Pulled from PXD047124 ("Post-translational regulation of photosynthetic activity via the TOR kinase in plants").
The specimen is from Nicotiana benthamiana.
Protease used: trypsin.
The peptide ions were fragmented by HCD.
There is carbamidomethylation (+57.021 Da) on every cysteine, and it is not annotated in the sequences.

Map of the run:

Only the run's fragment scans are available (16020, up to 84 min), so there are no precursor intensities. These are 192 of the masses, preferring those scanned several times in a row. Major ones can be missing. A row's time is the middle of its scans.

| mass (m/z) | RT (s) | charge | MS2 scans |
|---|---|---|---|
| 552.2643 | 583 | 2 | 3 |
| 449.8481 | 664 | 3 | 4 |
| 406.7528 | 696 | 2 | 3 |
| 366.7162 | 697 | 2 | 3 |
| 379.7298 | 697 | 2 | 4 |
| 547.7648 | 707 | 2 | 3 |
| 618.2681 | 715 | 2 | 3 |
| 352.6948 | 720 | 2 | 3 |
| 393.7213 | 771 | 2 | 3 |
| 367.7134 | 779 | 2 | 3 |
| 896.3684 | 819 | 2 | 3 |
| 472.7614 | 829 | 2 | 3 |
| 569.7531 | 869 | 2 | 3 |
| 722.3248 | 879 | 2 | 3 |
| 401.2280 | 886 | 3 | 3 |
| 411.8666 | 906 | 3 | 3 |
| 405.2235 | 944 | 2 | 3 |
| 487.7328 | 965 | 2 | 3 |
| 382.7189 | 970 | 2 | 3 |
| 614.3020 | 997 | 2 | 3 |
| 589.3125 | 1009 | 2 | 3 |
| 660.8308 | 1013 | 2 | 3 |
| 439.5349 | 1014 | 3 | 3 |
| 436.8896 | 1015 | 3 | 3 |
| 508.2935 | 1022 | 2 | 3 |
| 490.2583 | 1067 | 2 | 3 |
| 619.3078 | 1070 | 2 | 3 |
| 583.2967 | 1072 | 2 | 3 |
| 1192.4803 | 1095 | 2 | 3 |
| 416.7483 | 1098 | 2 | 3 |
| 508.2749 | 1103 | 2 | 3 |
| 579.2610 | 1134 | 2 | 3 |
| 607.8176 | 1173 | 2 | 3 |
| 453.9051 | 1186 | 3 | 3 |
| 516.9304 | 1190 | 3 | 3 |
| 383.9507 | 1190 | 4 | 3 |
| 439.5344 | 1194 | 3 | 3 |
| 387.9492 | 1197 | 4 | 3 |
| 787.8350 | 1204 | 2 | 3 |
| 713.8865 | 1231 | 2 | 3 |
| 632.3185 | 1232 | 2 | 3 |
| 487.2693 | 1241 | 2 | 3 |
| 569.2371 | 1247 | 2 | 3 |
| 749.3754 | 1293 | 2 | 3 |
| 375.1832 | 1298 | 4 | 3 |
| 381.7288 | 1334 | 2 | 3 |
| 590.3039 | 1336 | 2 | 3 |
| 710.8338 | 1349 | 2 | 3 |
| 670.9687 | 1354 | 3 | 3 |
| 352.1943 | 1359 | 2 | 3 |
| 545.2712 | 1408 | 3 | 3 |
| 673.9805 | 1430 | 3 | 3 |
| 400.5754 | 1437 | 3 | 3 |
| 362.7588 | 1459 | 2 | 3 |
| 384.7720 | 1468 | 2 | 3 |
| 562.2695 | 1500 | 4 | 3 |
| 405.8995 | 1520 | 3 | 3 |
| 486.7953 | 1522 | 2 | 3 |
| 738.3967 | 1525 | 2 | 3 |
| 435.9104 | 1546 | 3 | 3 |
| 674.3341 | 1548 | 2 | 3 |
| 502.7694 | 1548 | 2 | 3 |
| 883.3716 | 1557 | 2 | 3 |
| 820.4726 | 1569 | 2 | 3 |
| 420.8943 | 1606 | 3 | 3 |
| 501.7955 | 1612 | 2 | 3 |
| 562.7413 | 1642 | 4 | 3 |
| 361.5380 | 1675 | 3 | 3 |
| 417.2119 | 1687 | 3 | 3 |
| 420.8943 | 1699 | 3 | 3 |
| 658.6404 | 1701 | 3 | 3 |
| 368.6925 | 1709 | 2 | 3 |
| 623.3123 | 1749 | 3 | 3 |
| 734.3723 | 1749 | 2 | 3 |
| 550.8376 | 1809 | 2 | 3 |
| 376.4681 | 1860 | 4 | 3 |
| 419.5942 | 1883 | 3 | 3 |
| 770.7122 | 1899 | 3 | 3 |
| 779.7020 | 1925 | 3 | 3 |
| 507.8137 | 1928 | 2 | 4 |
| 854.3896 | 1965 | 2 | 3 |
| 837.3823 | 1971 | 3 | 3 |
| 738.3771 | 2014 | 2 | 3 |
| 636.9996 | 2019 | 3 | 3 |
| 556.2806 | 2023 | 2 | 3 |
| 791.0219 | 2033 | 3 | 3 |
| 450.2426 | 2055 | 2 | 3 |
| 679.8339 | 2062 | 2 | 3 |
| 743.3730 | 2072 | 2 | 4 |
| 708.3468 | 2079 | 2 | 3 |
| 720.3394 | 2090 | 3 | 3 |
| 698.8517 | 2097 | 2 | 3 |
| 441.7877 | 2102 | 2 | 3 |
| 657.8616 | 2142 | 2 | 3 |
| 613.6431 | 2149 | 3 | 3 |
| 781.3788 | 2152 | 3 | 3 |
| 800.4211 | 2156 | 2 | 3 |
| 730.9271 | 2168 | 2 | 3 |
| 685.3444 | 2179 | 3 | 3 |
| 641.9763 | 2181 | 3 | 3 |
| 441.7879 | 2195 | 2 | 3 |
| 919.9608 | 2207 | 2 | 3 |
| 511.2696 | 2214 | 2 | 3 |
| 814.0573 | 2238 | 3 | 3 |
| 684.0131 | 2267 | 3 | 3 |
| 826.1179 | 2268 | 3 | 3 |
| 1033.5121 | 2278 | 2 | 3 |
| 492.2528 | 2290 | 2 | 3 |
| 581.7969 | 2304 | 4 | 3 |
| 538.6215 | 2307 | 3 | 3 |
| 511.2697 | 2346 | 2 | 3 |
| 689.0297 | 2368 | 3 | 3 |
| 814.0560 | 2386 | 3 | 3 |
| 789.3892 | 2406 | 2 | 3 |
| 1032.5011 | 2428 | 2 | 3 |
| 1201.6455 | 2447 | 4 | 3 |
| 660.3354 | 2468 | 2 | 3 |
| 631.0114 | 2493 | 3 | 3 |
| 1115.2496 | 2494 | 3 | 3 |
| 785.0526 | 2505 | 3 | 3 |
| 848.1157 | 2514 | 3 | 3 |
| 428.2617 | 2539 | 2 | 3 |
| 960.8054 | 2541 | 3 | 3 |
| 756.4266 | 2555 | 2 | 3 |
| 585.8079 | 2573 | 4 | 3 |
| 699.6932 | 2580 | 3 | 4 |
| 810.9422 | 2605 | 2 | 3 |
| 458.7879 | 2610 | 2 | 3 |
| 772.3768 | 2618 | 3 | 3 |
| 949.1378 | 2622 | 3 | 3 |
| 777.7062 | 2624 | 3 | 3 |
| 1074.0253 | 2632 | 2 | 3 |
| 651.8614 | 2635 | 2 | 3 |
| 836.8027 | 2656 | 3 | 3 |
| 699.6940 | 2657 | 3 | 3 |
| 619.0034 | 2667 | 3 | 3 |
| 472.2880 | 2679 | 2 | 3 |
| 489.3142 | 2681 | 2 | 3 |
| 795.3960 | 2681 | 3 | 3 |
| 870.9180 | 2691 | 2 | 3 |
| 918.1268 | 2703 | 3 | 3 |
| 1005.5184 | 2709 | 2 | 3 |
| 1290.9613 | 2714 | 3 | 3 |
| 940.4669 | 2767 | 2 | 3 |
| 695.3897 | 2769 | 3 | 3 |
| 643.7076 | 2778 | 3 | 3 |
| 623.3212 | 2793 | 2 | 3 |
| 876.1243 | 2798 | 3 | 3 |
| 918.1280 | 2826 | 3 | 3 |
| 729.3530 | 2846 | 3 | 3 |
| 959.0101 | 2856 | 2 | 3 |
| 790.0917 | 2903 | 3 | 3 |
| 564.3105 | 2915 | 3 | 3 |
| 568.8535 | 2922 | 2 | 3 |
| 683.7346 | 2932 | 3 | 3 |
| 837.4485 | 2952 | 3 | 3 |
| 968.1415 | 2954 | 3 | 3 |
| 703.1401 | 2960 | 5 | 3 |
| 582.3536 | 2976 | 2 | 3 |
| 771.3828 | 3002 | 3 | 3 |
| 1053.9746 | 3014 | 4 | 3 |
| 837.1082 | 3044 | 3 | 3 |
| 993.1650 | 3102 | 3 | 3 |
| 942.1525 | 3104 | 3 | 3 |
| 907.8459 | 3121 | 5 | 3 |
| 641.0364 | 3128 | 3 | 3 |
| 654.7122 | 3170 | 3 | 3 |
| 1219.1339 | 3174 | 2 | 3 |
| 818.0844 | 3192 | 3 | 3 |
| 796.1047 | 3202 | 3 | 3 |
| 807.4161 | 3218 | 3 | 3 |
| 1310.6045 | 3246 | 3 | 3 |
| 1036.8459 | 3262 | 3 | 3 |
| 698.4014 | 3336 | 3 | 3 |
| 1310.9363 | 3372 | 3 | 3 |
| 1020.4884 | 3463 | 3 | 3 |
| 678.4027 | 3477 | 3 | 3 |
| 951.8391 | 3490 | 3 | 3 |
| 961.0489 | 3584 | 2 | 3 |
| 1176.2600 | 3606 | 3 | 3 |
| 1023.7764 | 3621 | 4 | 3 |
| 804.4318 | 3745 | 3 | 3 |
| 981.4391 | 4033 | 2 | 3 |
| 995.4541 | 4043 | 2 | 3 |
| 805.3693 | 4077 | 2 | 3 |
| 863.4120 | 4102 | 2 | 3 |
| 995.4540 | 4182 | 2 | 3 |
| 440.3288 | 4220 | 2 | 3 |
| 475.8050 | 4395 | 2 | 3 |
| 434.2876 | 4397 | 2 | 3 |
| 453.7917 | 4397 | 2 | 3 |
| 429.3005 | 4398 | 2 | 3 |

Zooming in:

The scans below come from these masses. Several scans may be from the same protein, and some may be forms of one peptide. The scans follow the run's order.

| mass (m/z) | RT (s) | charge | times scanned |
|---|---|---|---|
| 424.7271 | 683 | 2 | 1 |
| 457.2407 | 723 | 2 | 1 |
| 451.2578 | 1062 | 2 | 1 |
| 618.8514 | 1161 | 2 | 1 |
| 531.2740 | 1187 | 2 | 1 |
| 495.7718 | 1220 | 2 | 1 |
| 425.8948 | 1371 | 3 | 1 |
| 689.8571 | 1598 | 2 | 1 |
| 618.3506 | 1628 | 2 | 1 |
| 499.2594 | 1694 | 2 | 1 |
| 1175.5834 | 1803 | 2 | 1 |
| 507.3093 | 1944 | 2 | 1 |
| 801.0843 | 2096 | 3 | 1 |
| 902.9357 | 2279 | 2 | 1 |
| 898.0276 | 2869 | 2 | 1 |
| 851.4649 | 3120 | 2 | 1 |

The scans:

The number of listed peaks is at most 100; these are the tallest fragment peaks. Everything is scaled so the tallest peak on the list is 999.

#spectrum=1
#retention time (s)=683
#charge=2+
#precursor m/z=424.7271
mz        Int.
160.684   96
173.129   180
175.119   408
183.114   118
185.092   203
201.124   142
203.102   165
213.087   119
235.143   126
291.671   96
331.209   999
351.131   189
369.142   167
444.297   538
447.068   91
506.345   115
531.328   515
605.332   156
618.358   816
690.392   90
Potential peptides:
1. ETSSLGVR: high
Protein: ubiquitinyl hydrolase 1 (LOC104212991, A0A1U7UXA1, Nicotiana sylvestris)
Assignments: 173.129: internal SL-CO, 175.119: y1, 183.114: internal SL-H2O, 201.124: internal SL, 203.102: a2, 213.087: b2-H2O, 331.209: y3, 444.297: y4, 531.328: y5, 618.358: y6

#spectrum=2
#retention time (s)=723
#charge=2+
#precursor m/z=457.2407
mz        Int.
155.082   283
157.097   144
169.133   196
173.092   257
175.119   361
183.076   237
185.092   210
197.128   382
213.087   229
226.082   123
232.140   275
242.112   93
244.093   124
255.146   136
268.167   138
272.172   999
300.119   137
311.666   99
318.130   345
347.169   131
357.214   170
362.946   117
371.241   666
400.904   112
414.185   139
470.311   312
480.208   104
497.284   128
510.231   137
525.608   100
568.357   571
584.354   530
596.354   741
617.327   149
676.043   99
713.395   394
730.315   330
Potential peptides:
1. EAENVVPR: high
Protein: Apyrase 2-like (LOC104221379, A0A1U7W7V7, Nicotiana sylvestris)
Assignments: 169.133: internal VP-CO, 173.092: a2, 175.119: y1, 183.076: b2-H2O, 197.128: internal VP, 226.082: internal EN-H2O, 244.093: internal EN, 255.146: y2-NH3, 272.172: y2, 371.241: y3, 470.311: y4, 584.354: y5, 713.395: y6
Probable co-eluting peptide: SPGYYDGR (2+, m/z 457.70): 185.092: b2, 232.140: y2, 242.112: b3, 347.169: y3, 510.231: y4, 730.315: y6

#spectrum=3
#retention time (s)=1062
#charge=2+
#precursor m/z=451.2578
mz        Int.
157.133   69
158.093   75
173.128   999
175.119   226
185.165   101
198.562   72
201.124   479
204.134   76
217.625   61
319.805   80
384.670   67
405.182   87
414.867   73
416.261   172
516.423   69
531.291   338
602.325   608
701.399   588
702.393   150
Potential peptides:
1. SIVAN(deam)GLAR: high
Protein: S-adenosylmethionine synthase (LOC104223225, A0A1U7W6T8, Nicotiana sylvestris)
Assignments: 158.093: y1-NH3, 173.128: a2, 175.119: y1, 201.124: b2, 416.261: y4, 531.291: y5, 602.325: y6, 701.399: y7

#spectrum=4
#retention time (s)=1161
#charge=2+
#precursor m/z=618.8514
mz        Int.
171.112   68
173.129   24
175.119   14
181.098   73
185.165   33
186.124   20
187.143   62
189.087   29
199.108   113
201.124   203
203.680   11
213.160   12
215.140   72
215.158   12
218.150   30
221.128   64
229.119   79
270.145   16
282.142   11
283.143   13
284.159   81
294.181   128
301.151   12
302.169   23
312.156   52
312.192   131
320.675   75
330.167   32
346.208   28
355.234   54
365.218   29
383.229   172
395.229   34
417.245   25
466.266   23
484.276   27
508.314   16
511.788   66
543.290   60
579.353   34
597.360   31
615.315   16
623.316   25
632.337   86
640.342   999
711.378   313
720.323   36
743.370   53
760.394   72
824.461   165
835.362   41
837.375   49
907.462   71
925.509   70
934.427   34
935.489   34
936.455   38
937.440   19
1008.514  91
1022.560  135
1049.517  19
Potential peptides:
1. ITPTLAPPPSSR: high
Protein: TOM1-like protein 2 (A0A1P8SF07, Nicotiana benthamiana)
Assignments: 171.112: internal TP-CO, 175.119: y1, 181.098: internal TP-H2O, 187.143: a2, 199.108: internal TP, 215.140: b2, 282.142: internal PPS, 294.181: b3-H2O, 312.192: b3, 320.675: y6++, 383.229: internal PTLA, 395.229: b4-H2O, 508.314: b5-H2O, 511.788: y10++, 543.290: y5, 579.353: b6-H2O, 597.360: b6, 623.316: y6-NH3, 640.342: y6, 711.378: y7, 824.461: y8, 925.509: y9, 1022.560: y10
Probable co-eluting peptide: DITFQNTAGAAK (2+, m/z 618.82): 218.150: y2, 229.119: b2, 330.167: b3, 346.208: y4, 417.245: y5, 632.337: y7, 760.394: y8, 907.462: y9, 1008.514: y10

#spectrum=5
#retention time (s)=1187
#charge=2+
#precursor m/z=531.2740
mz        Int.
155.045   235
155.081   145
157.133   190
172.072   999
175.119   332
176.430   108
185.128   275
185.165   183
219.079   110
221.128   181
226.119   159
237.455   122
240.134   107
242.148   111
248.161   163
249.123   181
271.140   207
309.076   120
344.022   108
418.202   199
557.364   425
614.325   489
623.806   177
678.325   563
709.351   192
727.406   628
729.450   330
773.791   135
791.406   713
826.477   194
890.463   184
Potential peptides: none found

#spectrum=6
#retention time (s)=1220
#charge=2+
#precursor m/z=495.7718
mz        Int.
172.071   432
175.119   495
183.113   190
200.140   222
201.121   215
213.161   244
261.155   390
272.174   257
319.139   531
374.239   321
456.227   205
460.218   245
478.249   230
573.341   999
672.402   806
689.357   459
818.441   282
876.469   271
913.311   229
Potential peptides:
1. NGFVAQLNK: high
Protein: Uncharacterized protein LOC104246599 (LOC104246599, A0A1U7YC81, Nicotiana sylvestris)
Assignments: 172.071: b2, 261.155: y2, 319.139: b3, 374.239: y3, 672.402: y6

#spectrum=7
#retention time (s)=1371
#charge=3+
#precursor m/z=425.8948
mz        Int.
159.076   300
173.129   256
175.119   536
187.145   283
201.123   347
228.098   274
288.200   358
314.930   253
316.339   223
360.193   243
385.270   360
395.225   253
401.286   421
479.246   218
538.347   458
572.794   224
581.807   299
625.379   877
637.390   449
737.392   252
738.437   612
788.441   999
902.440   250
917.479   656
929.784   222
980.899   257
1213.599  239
Potential peptides:
1. ISGTEYSHILR: high
Protein: Sucrose synthase (LOC104246100, A0A1U7YLM4, Nicotiana sylvestris)
Assignments: 159.076: internal GT, 173.129: a2, 175.119: y1, 201.123: b2, 288.200: y2, 401.286: y3, 538.347: y4, 572.794: y10-H2O++, 625.379: y5, 788.441: y6, 917.479: y7

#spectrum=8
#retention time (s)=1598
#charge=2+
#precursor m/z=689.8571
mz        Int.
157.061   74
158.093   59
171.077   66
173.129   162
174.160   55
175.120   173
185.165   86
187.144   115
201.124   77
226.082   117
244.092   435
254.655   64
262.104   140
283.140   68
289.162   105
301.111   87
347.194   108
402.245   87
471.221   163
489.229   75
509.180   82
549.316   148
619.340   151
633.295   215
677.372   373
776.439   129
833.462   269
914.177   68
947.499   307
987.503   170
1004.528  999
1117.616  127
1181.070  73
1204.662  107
Potential peptides:
1. SSSIGNGVQFLNR: high
Protein: Sucrose synthase (LOC104246100, A0A1U7YLM4, Nicotiana sylvestris)
Assignments: 157.061: b2-H2O, 158.093: y1-NH3, 173.129: internal SI-CO, 175.120: y1, 201.124: internal SI, 244.092: b3-H2O, 262.104: b3, 289.162: y2, 402.245: y3, 549.316: y4, 677.372: y5, 776.439: y6, 833.462: y7, 947.499: y8, 987.503: y9-NH3, 1004.528: y9, 1117.616: y10, 1204.662: y11

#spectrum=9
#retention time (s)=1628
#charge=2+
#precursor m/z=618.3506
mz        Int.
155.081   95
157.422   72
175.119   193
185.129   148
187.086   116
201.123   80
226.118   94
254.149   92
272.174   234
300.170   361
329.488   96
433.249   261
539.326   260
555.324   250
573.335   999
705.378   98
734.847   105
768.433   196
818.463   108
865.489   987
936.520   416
Potential peptides:
1. LWAPGATPVAPR: high
Protein: ubiquitinyl hydrolase 1 (LOC104212991, A0A1U7UXA1, Nicotiana sylvestris)
Assignments: 155.081: internal PG, 175.119: y1, 226.118: internal APG, 272.174: y2, 300.170: b2, 433.249: y9++, 539.326: y5, 768.433: y8, 865.489: y9, 936.520: y10

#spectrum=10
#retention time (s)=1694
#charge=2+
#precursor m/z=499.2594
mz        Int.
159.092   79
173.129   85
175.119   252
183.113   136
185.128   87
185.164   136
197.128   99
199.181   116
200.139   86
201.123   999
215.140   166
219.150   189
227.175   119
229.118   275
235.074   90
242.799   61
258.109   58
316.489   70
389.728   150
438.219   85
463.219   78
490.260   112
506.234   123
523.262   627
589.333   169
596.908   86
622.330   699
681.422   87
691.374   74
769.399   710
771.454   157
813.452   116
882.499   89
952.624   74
Potential peptides:
1. DLFVNYAR: fairly high
Protein: Protein VACUOLELESS1 (LOC104237844, A0A1U7XTY9, Nicotiana sylvestris)
Assignments: 175.119: y1, 201.123: a2, 229.118: b2, 506.234: y4-NH3, 523.262: y4, 622.330: y5, 769.399: y6

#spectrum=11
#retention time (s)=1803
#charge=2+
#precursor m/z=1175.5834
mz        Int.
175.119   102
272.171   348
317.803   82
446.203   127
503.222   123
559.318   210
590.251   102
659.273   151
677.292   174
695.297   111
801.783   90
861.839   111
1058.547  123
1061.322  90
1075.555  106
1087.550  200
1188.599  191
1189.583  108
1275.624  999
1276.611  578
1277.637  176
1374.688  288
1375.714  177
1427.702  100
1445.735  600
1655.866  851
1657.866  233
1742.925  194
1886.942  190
Potential peptides:
1. SFGTAGSSPIAVSTNSNNVSSIPR: high
Protein: TOM1-like protein 2 (A0A1P8SF07, Nicotiana benthamiana)
Assignments: 175.119: y1, 272.171: y2, 446.203: b5-H2O, 503.222: b6-H2O, 559.318: y5, 590.251: b7-H2O, 677.292: b8-H2O, 695.297: b8, 1058.547: y22++, 1075.555: b12, 1087.550: y10, 1188.599: y11, 1275.624: y12, 1374.688: y13, 1427.702: y14-H2O, 1445.735: y14, 1655.866: y16, 1742.925: y17, 1886.942: y19

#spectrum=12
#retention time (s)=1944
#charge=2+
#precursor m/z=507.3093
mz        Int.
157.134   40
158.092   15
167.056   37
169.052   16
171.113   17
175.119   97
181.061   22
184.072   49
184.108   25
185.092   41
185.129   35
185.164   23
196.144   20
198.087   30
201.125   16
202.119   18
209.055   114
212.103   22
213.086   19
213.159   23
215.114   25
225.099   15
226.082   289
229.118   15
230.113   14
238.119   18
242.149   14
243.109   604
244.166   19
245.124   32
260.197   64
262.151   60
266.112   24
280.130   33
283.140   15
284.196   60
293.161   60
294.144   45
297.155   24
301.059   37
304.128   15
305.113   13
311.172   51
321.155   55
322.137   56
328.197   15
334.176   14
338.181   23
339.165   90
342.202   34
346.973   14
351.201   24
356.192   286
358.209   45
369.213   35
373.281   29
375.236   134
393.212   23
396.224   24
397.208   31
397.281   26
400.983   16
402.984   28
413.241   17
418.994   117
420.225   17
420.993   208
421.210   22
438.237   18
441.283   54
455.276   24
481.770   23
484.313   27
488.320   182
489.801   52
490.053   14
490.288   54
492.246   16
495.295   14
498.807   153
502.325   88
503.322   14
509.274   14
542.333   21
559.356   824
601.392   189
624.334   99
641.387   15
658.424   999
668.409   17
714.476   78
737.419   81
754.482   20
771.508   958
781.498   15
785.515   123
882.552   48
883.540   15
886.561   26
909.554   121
Potential peptides:
1. NQLVALLSR: high
Protein: Sucrose synthase (LOC104246100, A0A1U7YLM4, Nicotiana sylvestris)
Assignments: 157.134: internal AL-CO, 158.092: y1-NH3, 171.113: internal VA, 175.119: y1, 185.129: internal AL, 185.164: internal LV-CO, 201.125: internal LS, 213.159: internal LV, 215.114: a2, 225.099: b2-H2O, 226.082: b2-NH3, 242.149: internal QL, 243.109: b2, 245.124: y2-NH3, 262.151: y2, 284.196: internal LVA, 328.197: a3, 338.181: b3-H2O, 339.165: b3-NH3, 356.192: b3, 358.209: y3-NH3, 375.236: y3, 397.281: internal LVAL, 438.237: b4-NH3, 441.283: y8-H2O++, 488.320: y4, 509.274: b5-NH3, 542.333: y5-NH3, 559.356: y5, 658.424: y6, 754.482: y7-NH3, 771.508: y7
Probable co-eluting peptide: QTALVELLK (2+, m/z 507.81): 230.113: b2, 260.197: y2, 373.281: y3, 502.325: y4, 601.392: y5, 714.476: y6, 785.515: y7, 886.561: y8

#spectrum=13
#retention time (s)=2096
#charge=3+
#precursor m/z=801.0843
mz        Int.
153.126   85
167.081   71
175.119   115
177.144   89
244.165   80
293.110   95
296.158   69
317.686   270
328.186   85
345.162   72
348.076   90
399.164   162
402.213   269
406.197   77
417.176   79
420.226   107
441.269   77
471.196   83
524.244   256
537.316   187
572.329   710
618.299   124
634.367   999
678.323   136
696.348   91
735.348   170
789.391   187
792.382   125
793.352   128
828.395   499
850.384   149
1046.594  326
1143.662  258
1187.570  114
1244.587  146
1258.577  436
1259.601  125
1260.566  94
Potential peptides:
1. SADHLPPAPWDAPPTTLPPPPAR: fairly high
Protein: TOM1-like protein 2 (A0A1P8SF07, Nicotiana benthamiana)
Assignments: 175.119: y1, 296.158: internal PPT, 317.686: y6++, 399.164: internal PWD, 524.244: b5, 537.316: y5, 572.329: y11++, 634.367: y6, 678.323: b13++, 789.391: b8, 1046.594: y10, 1143.662: y11, 1187.570: b11, 1258.577: b12

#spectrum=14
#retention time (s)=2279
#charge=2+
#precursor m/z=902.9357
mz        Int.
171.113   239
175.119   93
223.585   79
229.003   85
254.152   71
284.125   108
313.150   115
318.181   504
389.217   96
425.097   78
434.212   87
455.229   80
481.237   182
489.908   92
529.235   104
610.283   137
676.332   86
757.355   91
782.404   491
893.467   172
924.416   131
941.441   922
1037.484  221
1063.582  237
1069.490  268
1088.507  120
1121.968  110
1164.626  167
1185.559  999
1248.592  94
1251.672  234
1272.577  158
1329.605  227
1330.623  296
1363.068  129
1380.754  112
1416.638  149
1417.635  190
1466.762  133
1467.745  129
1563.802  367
Potential peptides:
1. AVFASGSPFPSFEYNGK: fairly high
Protein: Malic enzyme (LOC104228983, A0A1U7WMN8, Nicotiana sylvestris)
Assignments: 171.113: b2, 318.181: b3, 389.217: b4, 481.237: y4, 610.283: y5, 757.355: y6, 924.416: y8-NH3, 941.441: y8, 1088.507: y9, 1185.559: y10, 1272.577: y11, 1329.605: y12, 1416.638: y13, 1417.635: y13 isotope
Probable co-eluting peptide: AAVPSGASTGIYEALELR (2+, m/z 902.98): 175.119: y1, 893.467: y7, 1063.582: y9, 1164.626: y10, 1563.802: y15

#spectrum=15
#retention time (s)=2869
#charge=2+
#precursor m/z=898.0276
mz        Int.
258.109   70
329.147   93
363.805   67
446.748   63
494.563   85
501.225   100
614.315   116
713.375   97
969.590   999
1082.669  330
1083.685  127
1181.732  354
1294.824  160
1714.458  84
Potential peptides:
1. ATQEAIVLPPFVAIAVR: fairly high
Protein: Sucrose synthase (LOC104246100, A0A1U7YLM4, Nicotiana sylvestris)
Assignments: 258.109: internal QE, 329.147: internal QEA, 501.225: b5, 614.315: b6, 713.375: b7, 969.590: y9, 1082.669: y10, 1181.732: y11, 1294.824: y12

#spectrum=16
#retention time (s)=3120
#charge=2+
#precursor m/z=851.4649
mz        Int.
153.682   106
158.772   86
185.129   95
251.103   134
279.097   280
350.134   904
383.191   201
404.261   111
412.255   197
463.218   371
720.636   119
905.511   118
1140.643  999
Potential peptides:
1. DYALVPGDIWLQALK: fairly high
Protein: ubiquitinyl hydrolase 1 (LOC104212991, A0A1U7UXA1, Nicotiana sylvestris)
Assignments: 185.129: internal AL, 251.103: a2, 279.097: b2, 350.134: b3, 383.191: internal PGDI, 463.218: b4, 1140.643: y10

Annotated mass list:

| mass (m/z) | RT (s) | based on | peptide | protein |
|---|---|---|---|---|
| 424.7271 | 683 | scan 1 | ETSSLGVR | ubiquitinyl hydrolase 1 (A0A1U7UXA1) |
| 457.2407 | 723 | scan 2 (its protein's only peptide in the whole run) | EAENVVPR | Apyrase 2-like (A0A1U7W7V7) (rests on one peptide) |
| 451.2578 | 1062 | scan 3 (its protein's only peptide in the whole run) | SIVAN(deam)GLAR | S-adenosylmethionine synthase (A0A1U7W6T8) (rests on one peptide) |
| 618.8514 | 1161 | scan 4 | ITPTLAPPPSSR | TOM1-like protein 2 (A0A1P8SF07) |
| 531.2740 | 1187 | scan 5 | no label | - |
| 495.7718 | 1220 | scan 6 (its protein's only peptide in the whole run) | NGFVAQLNK | Uncharacterized protein LOC104246599 (A0A1U7YC81) (rests on one peptide) |
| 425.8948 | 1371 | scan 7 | ISGTEYSHILR | Sucrose synthase (A0A1U7YLM4) |
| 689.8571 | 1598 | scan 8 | SSSIGNGVQFLNR | Sucrose synthase (A0A1U7YLM4) |
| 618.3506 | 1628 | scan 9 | LWAPGATPVAPR | ubiquitinyl hydrolase 1 (A0A1U7UXA1) |
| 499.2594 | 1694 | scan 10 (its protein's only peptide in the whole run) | DLFVNYAR | Protein VACUOLELESS1 (A0A1U7XTY9) (rests on one peptide) |
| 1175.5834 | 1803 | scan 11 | SFGTAGSSPIAVSTNSNNVSSIPR | TOM1-like protein 2 (A0A1P8SF07) |
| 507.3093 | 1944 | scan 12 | NQLVALLSR | Sucrose synthase (A0A1U7YLM4) |
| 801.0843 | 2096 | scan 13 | SADHLPPAPWDAPPTTLPPPPAR | TOM1-like protein 2 (A0A1P8SF07) |
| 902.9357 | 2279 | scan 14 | AVFASGSPFPSFEYNGK | Malic enzyme (A0A1U7WMN8) |
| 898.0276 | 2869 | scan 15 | ATQEAIVLPPFVAIAVR | Sucrose synthase (A0A1U7YLM4) |
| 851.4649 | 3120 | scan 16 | DYALVPGDIWLQALK | ubiquitinyl hydrolase 1 (A0A1U7UXA1) |

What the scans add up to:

- Scans 1, 9 and 16: 3 peptides of ubiquitinyl hydrolase 1 (LOC104212991, A0A1U7UXA1, Nicotiana sylvestris). These scans cover residues 100-114, 151-158 and 340-351 of its 571 residues.
- Scans 4, 11 and 13: 3 peptides of TOM1-like protein 2 (A0A1P8SF07, Nicotiana benthamiana). These scans cover residues 326-337, 360-383 and 430-452 of its 522 residues.
- Scans 7, 8, 12 and 15: 4 peptides of Sucrose synthase (LOC104246100, A0A1U7YLM4, Nicotiana sylvestris). These scans cover residues 25-33, 75-91, 152-164 and 356-366 of its 810 residues.